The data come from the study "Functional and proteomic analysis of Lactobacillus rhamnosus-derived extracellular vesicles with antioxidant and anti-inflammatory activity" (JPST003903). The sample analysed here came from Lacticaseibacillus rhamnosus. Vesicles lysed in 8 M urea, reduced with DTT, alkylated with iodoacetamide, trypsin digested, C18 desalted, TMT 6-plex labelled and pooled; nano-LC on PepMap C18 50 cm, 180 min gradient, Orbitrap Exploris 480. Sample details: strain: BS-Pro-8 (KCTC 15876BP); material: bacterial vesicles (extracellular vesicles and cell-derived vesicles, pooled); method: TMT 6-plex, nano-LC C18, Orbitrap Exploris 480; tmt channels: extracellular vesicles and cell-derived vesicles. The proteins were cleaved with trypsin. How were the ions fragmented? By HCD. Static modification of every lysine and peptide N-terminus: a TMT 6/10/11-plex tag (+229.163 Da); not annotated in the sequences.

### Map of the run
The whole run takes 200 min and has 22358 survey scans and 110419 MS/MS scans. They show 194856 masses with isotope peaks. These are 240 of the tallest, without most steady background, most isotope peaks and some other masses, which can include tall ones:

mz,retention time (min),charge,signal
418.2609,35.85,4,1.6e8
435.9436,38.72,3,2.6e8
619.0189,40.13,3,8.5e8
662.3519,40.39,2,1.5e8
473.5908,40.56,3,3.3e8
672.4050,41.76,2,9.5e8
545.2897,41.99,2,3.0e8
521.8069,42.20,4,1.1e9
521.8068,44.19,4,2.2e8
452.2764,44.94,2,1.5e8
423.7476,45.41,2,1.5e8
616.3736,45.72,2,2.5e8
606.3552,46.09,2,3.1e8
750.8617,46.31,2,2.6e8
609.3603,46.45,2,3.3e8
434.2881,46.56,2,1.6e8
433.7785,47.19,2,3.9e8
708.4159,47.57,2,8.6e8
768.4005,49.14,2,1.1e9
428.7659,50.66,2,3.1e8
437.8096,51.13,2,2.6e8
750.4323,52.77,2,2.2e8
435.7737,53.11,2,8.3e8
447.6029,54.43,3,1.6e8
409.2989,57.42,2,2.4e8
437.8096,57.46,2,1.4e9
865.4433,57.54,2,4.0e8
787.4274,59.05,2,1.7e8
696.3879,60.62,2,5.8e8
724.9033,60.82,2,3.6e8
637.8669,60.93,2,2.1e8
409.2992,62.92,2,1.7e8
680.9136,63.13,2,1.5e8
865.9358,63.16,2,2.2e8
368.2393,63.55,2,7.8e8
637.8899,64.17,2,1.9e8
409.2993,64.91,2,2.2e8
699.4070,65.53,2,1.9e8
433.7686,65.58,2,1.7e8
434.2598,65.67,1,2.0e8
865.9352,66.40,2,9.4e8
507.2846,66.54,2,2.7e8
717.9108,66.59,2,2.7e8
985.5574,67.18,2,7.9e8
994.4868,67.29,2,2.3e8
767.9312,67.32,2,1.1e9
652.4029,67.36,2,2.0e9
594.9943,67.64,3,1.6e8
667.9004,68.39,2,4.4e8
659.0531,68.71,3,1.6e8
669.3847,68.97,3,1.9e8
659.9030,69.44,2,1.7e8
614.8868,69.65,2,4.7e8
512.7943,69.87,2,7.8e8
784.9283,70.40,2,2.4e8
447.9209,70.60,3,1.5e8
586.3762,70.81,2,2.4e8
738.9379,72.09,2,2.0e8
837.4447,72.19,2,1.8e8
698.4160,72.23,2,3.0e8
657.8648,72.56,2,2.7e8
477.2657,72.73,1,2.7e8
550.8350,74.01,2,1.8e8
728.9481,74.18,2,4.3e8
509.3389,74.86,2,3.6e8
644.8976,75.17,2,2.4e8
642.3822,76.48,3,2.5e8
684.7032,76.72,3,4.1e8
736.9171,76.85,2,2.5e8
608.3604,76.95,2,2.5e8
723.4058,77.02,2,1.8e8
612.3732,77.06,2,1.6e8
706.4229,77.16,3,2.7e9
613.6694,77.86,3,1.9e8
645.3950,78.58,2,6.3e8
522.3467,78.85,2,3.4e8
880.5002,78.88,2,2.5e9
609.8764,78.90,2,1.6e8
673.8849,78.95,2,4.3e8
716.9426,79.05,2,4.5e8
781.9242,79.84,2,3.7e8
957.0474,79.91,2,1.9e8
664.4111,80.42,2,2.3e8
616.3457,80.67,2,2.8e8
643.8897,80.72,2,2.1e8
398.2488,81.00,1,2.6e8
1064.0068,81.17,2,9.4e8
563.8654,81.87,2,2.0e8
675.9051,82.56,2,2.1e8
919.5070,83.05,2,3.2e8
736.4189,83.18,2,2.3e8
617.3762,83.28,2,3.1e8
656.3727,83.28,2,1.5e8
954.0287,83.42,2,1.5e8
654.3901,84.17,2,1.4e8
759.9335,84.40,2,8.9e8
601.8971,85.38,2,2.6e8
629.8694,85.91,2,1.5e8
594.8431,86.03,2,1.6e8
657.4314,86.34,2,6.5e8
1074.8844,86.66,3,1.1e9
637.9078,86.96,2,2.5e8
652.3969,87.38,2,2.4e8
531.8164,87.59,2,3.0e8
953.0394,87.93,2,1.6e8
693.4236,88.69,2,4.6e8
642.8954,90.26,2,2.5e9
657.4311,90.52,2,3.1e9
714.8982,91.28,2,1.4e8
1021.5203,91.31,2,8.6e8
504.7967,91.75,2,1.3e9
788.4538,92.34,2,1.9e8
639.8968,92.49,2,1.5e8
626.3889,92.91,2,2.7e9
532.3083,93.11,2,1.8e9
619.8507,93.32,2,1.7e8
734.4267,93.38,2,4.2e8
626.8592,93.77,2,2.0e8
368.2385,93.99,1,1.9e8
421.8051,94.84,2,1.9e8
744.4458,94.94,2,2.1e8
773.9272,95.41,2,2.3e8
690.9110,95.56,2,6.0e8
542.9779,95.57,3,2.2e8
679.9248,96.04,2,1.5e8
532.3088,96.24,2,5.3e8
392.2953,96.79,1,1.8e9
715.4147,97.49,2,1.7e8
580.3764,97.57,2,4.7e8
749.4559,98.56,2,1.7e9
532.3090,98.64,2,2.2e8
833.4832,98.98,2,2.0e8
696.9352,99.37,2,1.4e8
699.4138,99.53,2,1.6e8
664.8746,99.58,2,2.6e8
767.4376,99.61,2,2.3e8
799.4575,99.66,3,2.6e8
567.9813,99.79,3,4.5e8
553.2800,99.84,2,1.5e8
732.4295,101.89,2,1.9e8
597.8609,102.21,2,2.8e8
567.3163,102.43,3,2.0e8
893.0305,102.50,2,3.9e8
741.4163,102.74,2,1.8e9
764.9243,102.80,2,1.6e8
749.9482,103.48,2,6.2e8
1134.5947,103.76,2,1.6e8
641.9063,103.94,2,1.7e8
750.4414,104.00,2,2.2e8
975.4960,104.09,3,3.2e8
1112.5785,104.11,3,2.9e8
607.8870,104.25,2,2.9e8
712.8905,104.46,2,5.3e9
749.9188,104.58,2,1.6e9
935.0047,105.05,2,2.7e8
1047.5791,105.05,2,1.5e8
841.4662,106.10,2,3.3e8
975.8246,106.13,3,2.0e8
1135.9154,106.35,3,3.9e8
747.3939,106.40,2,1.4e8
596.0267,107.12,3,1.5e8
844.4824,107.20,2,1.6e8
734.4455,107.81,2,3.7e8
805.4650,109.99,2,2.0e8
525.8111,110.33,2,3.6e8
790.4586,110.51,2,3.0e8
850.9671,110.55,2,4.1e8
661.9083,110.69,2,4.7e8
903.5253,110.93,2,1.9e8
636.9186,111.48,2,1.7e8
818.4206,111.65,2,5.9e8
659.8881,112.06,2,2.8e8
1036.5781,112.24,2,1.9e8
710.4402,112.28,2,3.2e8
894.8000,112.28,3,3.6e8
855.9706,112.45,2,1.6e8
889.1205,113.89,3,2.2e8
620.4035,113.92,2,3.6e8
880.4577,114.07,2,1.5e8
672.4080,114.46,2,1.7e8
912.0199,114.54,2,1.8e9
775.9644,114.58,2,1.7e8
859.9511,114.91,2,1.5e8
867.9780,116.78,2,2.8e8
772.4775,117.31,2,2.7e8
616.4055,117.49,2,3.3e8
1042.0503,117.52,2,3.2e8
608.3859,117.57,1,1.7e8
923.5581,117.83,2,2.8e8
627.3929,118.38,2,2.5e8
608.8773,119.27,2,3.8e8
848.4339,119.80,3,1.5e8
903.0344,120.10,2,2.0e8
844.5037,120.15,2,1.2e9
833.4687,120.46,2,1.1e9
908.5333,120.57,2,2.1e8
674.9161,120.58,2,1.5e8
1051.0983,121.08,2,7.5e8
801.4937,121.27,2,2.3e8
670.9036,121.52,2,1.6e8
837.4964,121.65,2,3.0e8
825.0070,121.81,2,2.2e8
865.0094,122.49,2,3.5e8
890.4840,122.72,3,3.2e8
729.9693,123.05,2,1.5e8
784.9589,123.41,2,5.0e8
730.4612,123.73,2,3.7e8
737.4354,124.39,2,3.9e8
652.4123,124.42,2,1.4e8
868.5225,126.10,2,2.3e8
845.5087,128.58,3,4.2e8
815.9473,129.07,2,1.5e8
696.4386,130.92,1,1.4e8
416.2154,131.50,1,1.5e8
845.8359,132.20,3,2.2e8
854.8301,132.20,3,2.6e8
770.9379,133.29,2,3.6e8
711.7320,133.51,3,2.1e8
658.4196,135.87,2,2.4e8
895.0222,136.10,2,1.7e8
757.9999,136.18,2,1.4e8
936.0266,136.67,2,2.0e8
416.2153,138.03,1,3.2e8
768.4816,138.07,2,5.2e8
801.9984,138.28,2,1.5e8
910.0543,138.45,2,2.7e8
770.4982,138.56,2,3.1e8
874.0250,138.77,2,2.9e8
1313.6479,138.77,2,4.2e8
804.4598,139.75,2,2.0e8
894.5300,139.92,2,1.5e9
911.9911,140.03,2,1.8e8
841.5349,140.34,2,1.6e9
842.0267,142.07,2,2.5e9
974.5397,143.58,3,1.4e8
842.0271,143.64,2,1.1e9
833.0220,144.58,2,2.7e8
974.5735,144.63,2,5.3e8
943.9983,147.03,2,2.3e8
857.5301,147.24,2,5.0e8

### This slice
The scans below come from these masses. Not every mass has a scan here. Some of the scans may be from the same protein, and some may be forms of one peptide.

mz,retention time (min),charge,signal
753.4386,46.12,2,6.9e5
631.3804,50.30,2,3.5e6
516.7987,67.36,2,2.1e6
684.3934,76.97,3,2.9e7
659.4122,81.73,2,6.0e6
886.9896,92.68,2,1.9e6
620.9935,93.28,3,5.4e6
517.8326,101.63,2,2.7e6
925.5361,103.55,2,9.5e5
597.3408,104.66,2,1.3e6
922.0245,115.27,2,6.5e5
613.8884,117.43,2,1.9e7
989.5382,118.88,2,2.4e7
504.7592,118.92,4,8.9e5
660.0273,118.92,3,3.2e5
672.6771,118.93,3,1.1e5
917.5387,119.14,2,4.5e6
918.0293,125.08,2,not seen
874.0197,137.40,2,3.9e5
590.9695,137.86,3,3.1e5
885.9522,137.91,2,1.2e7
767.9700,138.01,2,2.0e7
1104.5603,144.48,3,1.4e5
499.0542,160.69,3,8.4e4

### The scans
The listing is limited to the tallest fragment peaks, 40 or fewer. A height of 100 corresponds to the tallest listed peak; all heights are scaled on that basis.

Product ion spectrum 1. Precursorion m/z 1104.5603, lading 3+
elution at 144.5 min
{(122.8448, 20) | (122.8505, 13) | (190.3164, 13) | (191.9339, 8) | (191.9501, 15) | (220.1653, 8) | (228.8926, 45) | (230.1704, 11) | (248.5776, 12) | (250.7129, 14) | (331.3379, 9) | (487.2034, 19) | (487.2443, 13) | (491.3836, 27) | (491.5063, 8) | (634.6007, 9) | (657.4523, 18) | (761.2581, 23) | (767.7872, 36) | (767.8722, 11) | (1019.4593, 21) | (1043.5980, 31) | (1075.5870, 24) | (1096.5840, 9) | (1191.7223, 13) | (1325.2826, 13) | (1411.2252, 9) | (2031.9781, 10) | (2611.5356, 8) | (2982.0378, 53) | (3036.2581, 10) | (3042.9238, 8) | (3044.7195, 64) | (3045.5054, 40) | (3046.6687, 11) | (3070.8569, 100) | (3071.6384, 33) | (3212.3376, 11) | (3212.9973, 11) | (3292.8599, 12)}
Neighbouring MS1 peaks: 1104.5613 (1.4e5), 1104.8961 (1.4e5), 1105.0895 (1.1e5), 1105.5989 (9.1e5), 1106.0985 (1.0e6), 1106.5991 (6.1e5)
Possible identities: no reliable match

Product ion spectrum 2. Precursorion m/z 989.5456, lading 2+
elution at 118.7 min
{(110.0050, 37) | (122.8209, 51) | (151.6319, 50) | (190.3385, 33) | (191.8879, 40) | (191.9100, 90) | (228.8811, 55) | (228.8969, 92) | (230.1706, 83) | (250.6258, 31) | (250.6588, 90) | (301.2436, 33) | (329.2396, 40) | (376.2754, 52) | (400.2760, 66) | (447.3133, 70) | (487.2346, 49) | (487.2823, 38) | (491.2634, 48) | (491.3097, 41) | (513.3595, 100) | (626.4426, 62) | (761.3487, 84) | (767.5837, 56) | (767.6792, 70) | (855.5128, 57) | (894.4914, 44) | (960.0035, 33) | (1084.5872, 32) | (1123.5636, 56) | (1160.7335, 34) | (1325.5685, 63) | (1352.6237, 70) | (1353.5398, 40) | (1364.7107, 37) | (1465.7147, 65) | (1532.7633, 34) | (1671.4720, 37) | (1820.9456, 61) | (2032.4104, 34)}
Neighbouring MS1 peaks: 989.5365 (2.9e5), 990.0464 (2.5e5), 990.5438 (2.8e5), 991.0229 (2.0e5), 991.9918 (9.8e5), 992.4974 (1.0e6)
Possible identities:
1. VAILGGDGGDAFNDAK: 0.90
Annotated peaks:
ion	m/z
b3	513.3595
intact tag	230.1706
y2	447.3133
y12	1352.6237
b2	400.2760
y13	1465.7147
b4	626.4426
b7	855.5128
y9	1123.5636
y1	376.2754
y6	894.4914
b1	329.2396
a1	301.2436
b10	1084.5872

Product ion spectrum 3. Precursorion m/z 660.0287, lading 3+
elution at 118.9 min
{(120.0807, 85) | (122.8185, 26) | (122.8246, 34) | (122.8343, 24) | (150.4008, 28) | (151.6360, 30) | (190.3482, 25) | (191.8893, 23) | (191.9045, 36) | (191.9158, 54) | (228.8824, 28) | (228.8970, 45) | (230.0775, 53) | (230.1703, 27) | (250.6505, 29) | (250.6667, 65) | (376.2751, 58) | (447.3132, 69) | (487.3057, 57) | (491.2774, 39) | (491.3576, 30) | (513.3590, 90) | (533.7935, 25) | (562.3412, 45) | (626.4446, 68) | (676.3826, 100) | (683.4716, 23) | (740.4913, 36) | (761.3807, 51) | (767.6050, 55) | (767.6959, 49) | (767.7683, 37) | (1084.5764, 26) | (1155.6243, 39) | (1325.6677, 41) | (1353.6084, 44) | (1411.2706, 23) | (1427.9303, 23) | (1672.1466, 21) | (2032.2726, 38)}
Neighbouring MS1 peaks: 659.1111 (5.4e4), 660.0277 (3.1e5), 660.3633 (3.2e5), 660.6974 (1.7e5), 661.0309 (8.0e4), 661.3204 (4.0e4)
The same neutral mass as scan 2, in a different charge state and at about the same time. Recurring here: scan 2's b3, b4, b10, y1 and y2.
Possible identities:
1. VAILGGDGGDAFNDAK: 0.99
Annotated peaks:
ion	m/z
y4	676.3826
b3	513.3590
F immonium	120.0807
y2	447.3132
b4	626.4446
y1	376.2751
int. GGD	230.0775
y3	562.3412
b11	1155.6243
b6	740.4913
intact tag	230.1703
b10	1084.5764
b5	683.4716

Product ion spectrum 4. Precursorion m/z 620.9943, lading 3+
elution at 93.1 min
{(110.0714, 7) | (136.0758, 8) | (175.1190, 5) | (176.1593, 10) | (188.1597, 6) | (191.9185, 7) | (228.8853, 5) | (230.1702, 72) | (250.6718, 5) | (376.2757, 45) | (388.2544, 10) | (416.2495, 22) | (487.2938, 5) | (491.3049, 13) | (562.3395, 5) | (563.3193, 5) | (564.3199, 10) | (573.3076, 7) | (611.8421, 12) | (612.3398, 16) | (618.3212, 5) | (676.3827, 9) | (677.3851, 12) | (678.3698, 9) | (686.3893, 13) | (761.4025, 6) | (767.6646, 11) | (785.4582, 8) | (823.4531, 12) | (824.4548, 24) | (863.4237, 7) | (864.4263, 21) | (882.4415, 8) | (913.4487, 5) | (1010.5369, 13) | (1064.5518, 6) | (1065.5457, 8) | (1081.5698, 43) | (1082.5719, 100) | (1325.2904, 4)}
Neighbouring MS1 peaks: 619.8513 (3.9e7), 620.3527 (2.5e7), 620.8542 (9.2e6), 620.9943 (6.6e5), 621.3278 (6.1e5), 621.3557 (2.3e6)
Possible identities:
1. DDLLVYSAHTNLDR: 0.90
Annotated peaks:
ion	m/z
intact tag	230.1702
b4	686.3893
b5	785.4582
Y immonium	136.0758
H immonium	110.0714
b3	573.3076
y8	913.4487
y5	618.3212
y1	175.1190

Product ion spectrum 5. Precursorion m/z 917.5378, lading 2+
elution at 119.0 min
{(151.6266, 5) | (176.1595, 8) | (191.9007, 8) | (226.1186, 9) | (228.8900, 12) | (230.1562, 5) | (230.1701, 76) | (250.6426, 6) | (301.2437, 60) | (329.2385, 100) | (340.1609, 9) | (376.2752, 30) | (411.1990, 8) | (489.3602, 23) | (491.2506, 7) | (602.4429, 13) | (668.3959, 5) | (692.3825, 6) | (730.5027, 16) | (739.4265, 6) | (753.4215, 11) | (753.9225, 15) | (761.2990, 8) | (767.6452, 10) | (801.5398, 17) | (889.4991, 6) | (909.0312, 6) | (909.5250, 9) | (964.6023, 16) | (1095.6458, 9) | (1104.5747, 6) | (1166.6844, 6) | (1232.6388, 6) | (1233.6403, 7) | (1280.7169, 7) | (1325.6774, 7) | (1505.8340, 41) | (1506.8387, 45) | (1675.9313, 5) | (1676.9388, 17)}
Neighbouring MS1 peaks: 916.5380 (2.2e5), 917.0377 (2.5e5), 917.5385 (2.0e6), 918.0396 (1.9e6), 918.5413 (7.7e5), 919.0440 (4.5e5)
Possible identities:
1. VPQNAMYAQILK: 0.99
Annotated peaks:
ion	m/z
b1	329.2385
intact tag	230.1701
a1	301.2437
y11 isotope	1506.8387
y11	1505.8340
y1	376.2752
y2	489.3602
y5	801.5398
y6	964.6023
y4	730.5027
y11++ isotope	753.9225
y3	602.4429
y11++	753.4215
int. PQN	340.1609
y7	1095.6458
p-NH3++ isotope	909.5250
int. PQ	226.1186
int. PQNA	411.1990
y9	1280.7169
b9 isotope	1233.6403
b5	739.4265
y8	1166.6844
p-NH3++	909.0312
b9	1232.6388
b8	1104.5747
b4	668.3959

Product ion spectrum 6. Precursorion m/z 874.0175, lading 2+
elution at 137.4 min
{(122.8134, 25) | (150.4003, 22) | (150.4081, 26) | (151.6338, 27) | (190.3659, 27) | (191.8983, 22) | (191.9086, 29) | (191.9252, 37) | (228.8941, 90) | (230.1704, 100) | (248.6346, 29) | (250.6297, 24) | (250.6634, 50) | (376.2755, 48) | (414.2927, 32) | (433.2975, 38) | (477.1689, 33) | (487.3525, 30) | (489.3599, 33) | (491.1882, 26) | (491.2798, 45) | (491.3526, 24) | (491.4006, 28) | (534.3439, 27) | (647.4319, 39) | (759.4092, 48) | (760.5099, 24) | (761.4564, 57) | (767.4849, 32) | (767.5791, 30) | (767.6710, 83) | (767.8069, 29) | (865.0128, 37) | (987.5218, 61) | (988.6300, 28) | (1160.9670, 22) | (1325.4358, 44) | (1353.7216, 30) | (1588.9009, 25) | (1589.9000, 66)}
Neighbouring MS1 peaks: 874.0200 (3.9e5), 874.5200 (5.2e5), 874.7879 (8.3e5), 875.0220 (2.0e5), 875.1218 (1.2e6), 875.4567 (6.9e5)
Possible identities:
1. LAETDIDILTGK: 0.99
Annotated peaks:
ion	m/z
intact tag	230.1704
b7	987.5218
y1	376.2755
b5	759.4092
y4	647.4319
y2	433.2975
p-H2O++	865.0128
b2	414.2927
y7	988.6300
y3	534.3439
y5	760.5099

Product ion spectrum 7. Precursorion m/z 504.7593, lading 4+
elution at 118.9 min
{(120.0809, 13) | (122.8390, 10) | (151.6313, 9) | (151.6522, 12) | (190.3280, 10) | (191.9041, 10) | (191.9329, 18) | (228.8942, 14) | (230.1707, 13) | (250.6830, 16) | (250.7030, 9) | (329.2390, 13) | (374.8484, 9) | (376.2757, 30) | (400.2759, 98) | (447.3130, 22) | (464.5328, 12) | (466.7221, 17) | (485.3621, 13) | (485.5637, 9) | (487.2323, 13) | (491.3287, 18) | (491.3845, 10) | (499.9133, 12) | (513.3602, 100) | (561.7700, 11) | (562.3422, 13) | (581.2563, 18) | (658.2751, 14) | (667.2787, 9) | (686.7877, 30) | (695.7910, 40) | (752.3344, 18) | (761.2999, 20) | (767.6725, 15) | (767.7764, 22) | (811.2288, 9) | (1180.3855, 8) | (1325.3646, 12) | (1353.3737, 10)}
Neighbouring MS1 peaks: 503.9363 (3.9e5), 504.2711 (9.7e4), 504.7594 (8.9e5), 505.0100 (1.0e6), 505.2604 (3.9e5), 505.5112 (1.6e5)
Against scan 2, the neutral mass is about 37.93 Da heavier. Recurring here: scan 2's b1, b2, b3, y1 and y2.
Possible identities:
1. VAILGGDGGDAFNDAK and a calcium ion in place of two protons (+37.947 Da), position not fixed by the fragments: 0.90
Annotated peaks:
ion	m/z
b3	513.3602
b2	400.2759
y12++	695.7910
y12-H2O++	686.7877
y1	376.2757
y2	447.3130
y13++	752.3344
y9++	581.2563
y11-H2O++	658.2751
intact tag	230.1707
y3	562.3422
b1	329.2390
a3	485.3621
F immonium	120.0809
y11++	667.2787

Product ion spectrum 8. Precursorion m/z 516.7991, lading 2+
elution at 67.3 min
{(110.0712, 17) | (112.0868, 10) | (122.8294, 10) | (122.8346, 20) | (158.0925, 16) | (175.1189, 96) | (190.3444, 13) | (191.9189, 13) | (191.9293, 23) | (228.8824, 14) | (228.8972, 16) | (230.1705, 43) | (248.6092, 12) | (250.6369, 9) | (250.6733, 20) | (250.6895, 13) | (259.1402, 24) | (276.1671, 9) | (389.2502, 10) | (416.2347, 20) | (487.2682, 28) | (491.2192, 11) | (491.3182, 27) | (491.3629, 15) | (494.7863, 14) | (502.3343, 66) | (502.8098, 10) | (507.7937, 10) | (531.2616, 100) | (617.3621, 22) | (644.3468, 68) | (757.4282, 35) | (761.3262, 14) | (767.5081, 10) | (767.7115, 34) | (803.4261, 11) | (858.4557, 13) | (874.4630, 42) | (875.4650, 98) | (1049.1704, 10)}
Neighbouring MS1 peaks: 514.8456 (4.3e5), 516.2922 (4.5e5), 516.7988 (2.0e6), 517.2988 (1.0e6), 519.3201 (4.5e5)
Possible identities:
1. ADDLLTR: 0.99
Annotated peaks:
ion	m/z
b3	531.2616
y1	175.1189
b4	644.3468
y4	502.3343
intact tag	230.1705
b5	757.4282
y2-NH3	259.1402
y5	617.3621
b2	416.2347
y1-NH3	158.0925
y3	389.2502
R-NH3 immonium	112.0868
p-H2O++	507.7937
y2	276.1671

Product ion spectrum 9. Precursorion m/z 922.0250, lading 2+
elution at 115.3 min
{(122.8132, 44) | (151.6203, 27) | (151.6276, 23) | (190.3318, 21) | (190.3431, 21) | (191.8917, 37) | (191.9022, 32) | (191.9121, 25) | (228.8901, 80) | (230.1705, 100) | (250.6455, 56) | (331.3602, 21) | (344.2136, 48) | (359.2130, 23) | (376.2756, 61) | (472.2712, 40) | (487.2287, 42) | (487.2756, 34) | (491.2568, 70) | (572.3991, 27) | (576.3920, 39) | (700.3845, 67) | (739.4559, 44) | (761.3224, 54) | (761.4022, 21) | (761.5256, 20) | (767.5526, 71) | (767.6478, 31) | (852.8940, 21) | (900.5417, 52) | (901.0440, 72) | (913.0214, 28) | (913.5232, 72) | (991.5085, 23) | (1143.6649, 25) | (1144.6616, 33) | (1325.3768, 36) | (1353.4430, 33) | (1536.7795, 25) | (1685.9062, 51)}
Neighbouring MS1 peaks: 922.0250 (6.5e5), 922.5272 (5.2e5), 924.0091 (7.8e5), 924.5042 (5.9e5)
Possible identities:
1. NQIDYQIYSLK: 0.99
Annotated peaks:
ion	m/z
intact tag	230.1705
b4	700.3845
y1	376.2756
b1	344.2136
y4	739.4559
b2	472.2712
y3	576.3920
y7 isotope	1144.6616
p-H2O++	913.0214
y7	1143.6649
b6	991.5085

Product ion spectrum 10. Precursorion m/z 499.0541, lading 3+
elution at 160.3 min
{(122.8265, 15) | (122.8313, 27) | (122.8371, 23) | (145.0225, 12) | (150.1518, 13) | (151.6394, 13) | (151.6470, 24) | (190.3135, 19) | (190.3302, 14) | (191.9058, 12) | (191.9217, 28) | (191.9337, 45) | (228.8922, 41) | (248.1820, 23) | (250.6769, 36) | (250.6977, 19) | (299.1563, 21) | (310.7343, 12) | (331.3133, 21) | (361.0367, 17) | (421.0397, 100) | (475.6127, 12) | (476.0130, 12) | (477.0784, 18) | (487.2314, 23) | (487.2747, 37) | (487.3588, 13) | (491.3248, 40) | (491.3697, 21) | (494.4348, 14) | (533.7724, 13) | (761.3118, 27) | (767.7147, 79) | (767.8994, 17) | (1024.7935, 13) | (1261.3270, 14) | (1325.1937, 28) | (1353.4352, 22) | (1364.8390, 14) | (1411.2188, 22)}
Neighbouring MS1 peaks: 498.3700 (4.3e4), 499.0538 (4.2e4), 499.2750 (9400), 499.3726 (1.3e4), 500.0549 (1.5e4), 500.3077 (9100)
Possible identities: unassigned

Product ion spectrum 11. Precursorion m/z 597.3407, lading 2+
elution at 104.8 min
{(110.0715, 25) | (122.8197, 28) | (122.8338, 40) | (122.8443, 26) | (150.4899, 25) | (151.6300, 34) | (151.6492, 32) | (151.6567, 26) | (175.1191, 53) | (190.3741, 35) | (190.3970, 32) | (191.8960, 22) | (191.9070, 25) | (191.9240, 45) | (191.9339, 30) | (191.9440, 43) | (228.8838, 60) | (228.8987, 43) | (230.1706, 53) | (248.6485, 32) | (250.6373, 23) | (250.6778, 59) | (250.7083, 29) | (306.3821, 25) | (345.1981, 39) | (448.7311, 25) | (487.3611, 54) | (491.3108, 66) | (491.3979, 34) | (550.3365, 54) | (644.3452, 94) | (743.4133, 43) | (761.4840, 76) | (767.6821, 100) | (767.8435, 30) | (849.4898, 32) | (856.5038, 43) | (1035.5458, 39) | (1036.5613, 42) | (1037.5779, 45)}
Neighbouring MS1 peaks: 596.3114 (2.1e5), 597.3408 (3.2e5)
Possible identities:
1. DLADVIYR: 0.98
Annotated peaks:
ion	m/z
b4	644.3452
y4	550.3365
intact tag	230.1706
y1	175.1191
b5	743.4133
b6	856.5038
b1	345.1981
y7	849.4898

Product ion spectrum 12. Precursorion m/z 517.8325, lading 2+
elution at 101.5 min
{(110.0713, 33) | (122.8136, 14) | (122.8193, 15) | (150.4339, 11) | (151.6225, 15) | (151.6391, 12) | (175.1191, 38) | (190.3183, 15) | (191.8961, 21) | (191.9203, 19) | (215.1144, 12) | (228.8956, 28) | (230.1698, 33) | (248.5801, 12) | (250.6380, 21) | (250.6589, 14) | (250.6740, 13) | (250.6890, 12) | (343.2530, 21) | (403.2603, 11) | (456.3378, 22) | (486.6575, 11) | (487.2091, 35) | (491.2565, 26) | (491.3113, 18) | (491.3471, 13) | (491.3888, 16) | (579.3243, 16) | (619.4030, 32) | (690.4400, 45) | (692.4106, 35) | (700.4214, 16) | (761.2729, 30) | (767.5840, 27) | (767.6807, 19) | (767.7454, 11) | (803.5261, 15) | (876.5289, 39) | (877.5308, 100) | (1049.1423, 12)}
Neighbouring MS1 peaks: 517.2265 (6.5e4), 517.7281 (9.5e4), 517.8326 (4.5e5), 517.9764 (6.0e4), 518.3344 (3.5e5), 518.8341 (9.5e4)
Possible identities:
1. LIYAIGR: 0.85
Annotated peaks:
ion	m/z
b4	690.4400
y1	175.1191
y6	692.4106
intact tag	230.1698
b3	619.4030
b2	456.3378
b1	343.2530
y5	579.3243
b5	803.5261
y2-NH3	215.1144

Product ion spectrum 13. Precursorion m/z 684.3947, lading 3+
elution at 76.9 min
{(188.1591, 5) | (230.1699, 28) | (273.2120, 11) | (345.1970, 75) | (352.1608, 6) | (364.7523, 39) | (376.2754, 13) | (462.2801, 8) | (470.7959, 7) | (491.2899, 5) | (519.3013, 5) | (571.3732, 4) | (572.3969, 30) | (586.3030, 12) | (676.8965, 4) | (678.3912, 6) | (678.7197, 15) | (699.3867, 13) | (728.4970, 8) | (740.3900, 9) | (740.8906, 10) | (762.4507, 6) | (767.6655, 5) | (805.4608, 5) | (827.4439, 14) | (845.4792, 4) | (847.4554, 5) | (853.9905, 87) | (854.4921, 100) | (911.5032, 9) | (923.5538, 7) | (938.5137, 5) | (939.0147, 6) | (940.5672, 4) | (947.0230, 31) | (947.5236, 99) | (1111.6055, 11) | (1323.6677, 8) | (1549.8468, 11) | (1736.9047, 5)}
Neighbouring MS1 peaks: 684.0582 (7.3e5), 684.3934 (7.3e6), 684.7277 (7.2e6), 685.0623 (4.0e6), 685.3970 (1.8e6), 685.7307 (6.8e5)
Possible identities:
1. DPSGLQLGNPDRPVK: 0.99
Annotated peaks:
ion	m/z
y14++ isotope	854.4921
y14++	853.9905
b1	345.1970
y4++	364.7523
y3	572.3969
intact tag	230.1699
p-NH3+++	678.7197
b6	827.4439
b5	699.3867
y1	376.2754
b4	586.3030
b12++ isotope	740.8906
b12++	740.3900
b11	1323.6677
y6-NH3++	462.2801
y4	728.4970
y6++	470.7959
y6-NH3	923.5538
p-H2O+++	678.3912
y13++	805.4608
y7-NH3++	519.3013
y14-NH3++	845.4792
y10++	676.8965

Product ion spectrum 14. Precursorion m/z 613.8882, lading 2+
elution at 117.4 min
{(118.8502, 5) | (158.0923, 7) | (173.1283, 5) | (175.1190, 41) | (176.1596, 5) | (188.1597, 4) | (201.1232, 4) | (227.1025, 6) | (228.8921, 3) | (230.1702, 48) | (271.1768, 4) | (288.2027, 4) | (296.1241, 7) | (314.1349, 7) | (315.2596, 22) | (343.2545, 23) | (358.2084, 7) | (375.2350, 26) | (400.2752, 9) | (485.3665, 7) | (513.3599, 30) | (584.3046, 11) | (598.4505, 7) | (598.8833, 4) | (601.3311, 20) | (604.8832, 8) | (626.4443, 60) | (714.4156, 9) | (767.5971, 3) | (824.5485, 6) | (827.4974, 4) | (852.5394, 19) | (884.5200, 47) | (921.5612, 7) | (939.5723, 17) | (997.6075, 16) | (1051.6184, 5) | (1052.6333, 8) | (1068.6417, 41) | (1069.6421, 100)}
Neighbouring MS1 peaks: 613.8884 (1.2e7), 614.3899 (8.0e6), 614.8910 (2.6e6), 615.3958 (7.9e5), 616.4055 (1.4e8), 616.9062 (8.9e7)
Possible identities:
1. IGLLPESIR: 0.99
Annotated peaks:
ion	m/z
b4	626.4443
intact tag	230.1702
y8	884.5200
y1	175.1190
b3	513.3599
y3	375.2350
b1	343.2545
a1	315.2596
y5	601.3311
b6	852.5394
b7	939.5723
y5-NH3	584.3046
b2	400.2752
y6	714.4156
p-H2O++	604.8832
a3	485.3665
y1-NH3	158.0923
y3-NH3	358.2084
a4	598.4505
int. PES-H2O	296.1241
b7-H2O	921.5612
int. PES	314.1349
int. PE	227.1025
a6	824.5485
int. SI-CO	173.1283
y2-NH3	271.1768
y2	288.2027
y7	827.4974
int. SI	201.1232

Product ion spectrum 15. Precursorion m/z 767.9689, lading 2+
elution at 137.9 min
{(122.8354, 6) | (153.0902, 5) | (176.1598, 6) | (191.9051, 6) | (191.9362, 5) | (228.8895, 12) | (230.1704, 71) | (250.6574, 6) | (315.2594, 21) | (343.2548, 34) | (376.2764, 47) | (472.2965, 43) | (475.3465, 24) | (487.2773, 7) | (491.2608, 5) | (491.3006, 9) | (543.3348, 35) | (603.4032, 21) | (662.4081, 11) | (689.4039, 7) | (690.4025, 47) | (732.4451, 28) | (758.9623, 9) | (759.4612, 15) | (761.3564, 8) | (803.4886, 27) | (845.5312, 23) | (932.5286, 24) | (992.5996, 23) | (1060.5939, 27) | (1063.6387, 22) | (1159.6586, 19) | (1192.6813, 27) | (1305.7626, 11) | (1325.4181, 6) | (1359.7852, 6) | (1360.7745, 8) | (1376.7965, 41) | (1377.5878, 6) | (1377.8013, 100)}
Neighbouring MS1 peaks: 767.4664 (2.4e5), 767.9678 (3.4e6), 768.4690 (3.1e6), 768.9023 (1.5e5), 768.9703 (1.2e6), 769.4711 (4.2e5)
Possible identities:
1. LEAFIEQVK: 0.99
Annotated peaks:
ion	m/z
intact tag	230.1704
y1	376.2764
b4	690.4025
b2	472.2965
b3	543.3348
b1	343.2548
y4	732.4451
b5	803.4886
y8	1192.6813
b7	1060.5939
b6	932.5286
y2	475.3465
y5	845.5312
y6	992.5996
y7	1063.6387
y3	603.4032
a1	315.2594
b8	1159.6586
p-NH3++	759.4612
a4	662.4081
p-H2O++	758.9623

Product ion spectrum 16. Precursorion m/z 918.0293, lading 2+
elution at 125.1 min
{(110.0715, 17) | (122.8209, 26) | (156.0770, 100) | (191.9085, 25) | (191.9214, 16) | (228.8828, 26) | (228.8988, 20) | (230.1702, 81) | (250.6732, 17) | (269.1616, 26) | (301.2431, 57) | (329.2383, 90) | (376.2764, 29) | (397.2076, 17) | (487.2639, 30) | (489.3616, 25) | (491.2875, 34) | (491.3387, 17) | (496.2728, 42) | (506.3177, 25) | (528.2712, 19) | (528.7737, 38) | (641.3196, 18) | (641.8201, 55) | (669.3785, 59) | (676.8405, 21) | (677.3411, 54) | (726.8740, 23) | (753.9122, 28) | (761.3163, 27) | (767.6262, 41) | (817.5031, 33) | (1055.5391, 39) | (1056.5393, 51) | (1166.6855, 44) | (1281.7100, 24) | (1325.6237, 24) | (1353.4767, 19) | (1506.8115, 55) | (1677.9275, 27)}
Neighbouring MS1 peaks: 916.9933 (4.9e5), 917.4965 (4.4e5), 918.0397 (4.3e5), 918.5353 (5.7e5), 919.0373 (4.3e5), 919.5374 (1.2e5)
Relative to scan 5, this peptide measures about 0.98 Da heavier. Recurring here: that scan's b1, y1, y2 and y8. Shifted by that mass, divided by the ion's charge: scan 5's b4 to 669.3785, y9 to 1281.7100, y11 to 1506.8115, y11++ to 753.9122.
Possible identities:
1. VPQN(deam)AMYAQILK: 0.55
Annotated peaks:
ion	m/z
b1	329.2383
intact tag	230.1702
b4	669.3785
a1	301.2431
y11	1506.8115
y8	1166.6855
y1	376.2764
y11++	753.9122
y2	489.3616
y9	1281.7100

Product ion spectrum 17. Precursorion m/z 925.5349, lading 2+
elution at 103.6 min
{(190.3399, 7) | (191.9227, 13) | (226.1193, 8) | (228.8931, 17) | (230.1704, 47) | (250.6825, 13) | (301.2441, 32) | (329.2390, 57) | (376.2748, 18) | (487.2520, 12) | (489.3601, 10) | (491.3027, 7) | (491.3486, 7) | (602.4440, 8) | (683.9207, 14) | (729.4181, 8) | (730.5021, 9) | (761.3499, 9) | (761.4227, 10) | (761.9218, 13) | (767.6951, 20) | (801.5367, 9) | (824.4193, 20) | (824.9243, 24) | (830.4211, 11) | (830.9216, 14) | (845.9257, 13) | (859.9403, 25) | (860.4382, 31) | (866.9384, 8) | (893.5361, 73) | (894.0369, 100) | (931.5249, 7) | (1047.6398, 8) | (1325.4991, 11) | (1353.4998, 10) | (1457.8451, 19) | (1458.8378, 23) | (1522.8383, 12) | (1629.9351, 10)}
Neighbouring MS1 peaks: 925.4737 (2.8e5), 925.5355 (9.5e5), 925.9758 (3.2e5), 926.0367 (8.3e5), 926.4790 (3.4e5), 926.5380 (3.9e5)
Compared with scan 5, this peptide measures about 15.99 Da heavier. Recurring here: scan 5's b1, y1, y2, y3, y4 and y5. Shifted by that mass, divided by the ion's charge: scan 5's y11++ to 761.4227.
Possible identities:
1. VPQNAM(ox)YAQILK: 0.99
Annotated peaks:
ion	m/z
p-CH4SO++ isotope	894.0369
p-CH4SO++	893.5361
b1	329.2390
intact tag	230.1704
a1	301.2441
y1	376.2748
y11++ isotope	761.9218
y2	489.3601
y11++	761.4227
y4	730.5021
y5	801.5367
y11-CH4SO++	729.4181
y7-CH4SO	1047.6398
y3	602.4440

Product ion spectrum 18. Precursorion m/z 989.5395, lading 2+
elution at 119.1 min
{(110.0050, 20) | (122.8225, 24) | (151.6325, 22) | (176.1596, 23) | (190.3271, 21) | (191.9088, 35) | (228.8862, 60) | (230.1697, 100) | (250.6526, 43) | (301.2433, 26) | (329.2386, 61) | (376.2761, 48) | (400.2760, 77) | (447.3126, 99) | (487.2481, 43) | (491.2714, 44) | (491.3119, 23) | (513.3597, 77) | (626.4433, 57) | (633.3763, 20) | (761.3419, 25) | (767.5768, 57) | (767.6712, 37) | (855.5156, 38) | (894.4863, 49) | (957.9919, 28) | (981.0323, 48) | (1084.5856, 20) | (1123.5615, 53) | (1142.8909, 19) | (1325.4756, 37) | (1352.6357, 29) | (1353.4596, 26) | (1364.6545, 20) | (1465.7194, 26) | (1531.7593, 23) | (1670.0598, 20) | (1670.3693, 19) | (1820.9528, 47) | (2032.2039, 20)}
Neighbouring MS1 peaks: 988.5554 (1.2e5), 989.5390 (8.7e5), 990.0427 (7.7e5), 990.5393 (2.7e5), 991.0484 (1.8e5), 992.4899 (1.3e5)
The same neutral mass as scan 3, in a different charge state and at about the same time. The peaks in common include that scan's b3, b4, b10, y1 and y2.
Possible identities:
1. VAILGGDGGDAFNDAK: 0.99
Annotated peaks:
ion	m/z
intact tag	230.1697
y2	447.3126
b3	513.3597
b2	400.2760
b1	329.2386
b4	626.4433
y9	1123.5615
y6	894.4863
p-NH3++	981.0323
y1	376.2761
b7	855.5156
y12	1352.6357
y13	1465.7194
a1	301.2433
b14	1531.7593
b10	1084.5856

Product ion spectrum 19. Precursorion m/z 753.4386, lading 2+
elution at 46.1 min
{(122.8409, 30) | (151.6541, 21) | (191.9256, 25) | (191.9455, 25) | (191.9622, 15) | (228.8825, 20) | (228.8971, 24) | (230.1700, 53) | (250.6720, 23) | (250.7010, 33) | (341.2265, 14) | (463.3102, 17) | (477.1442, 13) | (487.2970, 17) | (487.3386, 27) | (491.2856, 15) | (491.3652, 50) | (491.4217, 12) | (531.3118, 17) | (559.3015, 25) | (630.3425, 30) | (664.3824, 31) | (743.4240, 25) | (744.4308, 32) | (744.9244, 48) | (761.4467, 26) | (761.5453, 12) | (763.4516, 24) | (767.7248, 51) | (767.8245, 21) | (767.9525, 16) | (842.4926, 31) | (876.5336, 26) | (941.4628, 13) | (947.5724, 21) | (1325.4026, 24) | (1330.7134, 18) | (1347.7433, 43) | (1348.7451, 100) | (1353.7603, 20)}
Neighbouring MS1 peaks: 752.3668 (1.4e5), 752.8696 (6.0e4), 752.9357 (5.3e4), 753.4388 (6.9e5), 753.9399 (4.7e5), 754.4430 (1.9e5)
Possible identities:
1. SNQALVNSSK: 0.99
Annotated peaks:
ion	m/z
intact tag	230.1700
p-NH3++	744.9244
p-H2O++	744.4308
b6	842.4926
y4	664.3824
b4	630.3425
y6	876.5336
b5	743.4240
b3	559.3015
y5	763.4516
y7	947.5724
a3	531.3118
y2	463.3102

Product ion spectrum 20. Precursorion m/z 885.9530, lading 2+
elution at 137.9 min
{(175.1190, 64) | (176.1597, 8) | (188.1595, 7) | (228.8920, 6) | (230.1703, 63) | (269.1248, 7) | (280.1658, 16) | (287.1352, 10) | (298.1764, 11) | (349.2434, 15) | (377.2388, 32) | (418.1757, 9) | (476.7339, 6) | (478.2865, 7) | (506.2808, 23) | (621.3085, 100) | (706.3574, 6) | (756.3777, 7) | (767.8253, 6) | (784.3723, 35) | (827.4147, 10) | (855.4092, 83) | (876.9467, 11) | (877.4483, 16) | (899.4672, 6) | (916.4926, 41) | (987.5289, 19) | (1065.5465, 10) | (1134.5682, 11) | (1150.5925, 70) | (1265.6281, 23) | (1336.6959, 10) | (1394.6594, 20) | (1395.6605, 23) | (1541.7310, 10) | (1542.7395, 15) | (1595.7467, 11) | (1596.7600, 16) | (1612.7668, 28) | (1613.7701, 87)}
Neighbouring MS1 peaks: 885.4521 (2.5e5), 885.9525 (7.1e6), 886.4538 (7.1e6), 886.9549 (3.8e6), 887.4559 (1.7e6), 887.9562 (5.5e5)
Possible identities:
1. FEDYAPLSLAMER: 0.99
Annotated peaks:
ion	m/z
b3	621.3085
b5	855.4092
y10	1150.5925
y1	175.1190
intact tag	230.1703
y8	916.4926
b4	784.3723
b1	377.2388
y11	1265.6281
y12 isotope	1395.6605
b2	506.2808
y12	1394.6594
y9	987.5289
int. PLS-H2O	280.1658
p-H2O++ isotope	877.4483
a1	349.2434
int. PLS	298.1764
p-H2O++	876.9467
b8-H2O	1134.5682
y2-NH3	287.1352
b7	1065.5465
b10	1336.6959
a5	827.4147
y3-NH3	418.1757
a2	478.2865
a4	756.3777
y6	706.3574
y8-NH3	899.4672

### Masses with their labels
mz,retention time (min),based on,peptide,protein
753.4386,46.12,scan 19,SNQALVNSSK,Uncharacterized protein (A0AB74IFM8)
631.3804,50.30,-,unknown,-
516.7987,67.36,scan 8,ADDLLTR,Amino acid permease (A0AAP7FXS7)
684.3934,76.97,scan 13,DPSGLQLGNPDRPVK,GTP cyclohydrolase 1 type 2 homolog (A0A7Y7QGH8)
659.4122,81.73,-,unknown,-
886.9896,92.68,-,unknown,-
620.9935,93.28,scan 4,DDLLVYSAHTNLDR,GTP cyclohydrolase 1 type 2 homolog (A0A7Y7QGH8)
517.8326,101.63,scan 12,LIYAIGR,Amino acid permease (A0AAP7FXS7)
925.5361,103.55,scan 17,VPQNAM(ox)YAQILK,GTP cyclohydrolase 1 type 2 homolog (A0A7Y7QGH8)
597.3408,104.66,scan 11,DLADVIYR,Uncharacterized protein (A0AB74IFM8)
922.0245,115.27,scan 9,NQIDYQIYSLK,Uncharacterized protein (A0AB74IFM8)
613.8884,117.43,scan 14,IGLLPESIR,GTP cyclohydrolase 1 type 2 homolog (A0A7Y7QGH8)
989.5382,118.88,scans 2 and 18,VAILGGDGGDAFNDAK,GTP cyclohydrolase 1 type 2 homolog (A0A7Y7QGH8)
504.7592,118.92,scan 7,VAILGGDGGDAFNDAK + a calcium ion in place of two protons (+37.947 Da) (site open),GTP cyclohydrolase 1 type 2 homolog (A0A7Y7QGH8)
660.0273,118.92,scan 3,VAILGGDGGDAFNDAK,GTP cyclohydrolase 1 type 2 homolog (A0A7Y7QGH8)
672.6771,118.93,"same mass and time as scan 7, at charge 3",VAILGGDGGDAFNDAK with a calcium ion in place of two protons (+37.947 Da) (unlocalised),GTP cyclohydrolase 1 type 2 homolog (A0A7Y7QGH8)
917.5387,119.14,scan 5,VPQNAMYAQILK,GTP cyclohydrolase 1 type 2 homolog (A0A7Y7QGH8)
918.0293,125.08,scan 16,VPQN(deam)AMYAQILK (uncertain),"GTP cyclohydrolase 1 type 2 homolog (A0A7Y7QGH8), if the peptide is right"
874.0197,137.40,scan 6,LAETDIDILTGK,Uncharacterized protein (A0AB74IFM8)
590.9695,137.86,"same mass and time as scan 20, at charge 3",FEDYAPLSLAMER,GTP cyclohydrolase 1 type 2 homolog (A0A7Y7QGH8)
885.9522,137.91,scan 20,FEDYAPLSLAMER,GTP cyclohydrolase 1 type 2 homolog (A0A7Y7QGH8)
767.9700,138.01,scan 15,LEAFIEQVK,GTP cyclohydrolase 1 type 2 homolog (A0A7Y7QGH8)
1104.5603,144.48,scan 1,unknown,-
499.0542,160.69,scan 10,unknown,-

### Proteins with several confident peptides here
- Scans 2, 3, 4, 5, 7, 13, 14, 15, 17, 18 and 20: 7 peptides of GTP cyclohydrolase 1 type 2 homolog (HWN39_09690, A0A7Y7QGH8). These scans cover residues 11-38, 80-105, 138-155 and 177-192 of its 264 residues. Scan 16 may belong here too.
- Scans 6, 9, 11 and 19: 4 peptides of Uncharacterized protein (E6L36_09190, A0AB74IFM8). These scans cover residues 58-79, 91-101 and 129-136 of its 221 residues.
- Scans 8 and 12: 2 peptides of Amino acid permease (BWR10_07705, A0AAP7FXS7). These scans cover residues 19-25 and 328-334 of its 464 residues.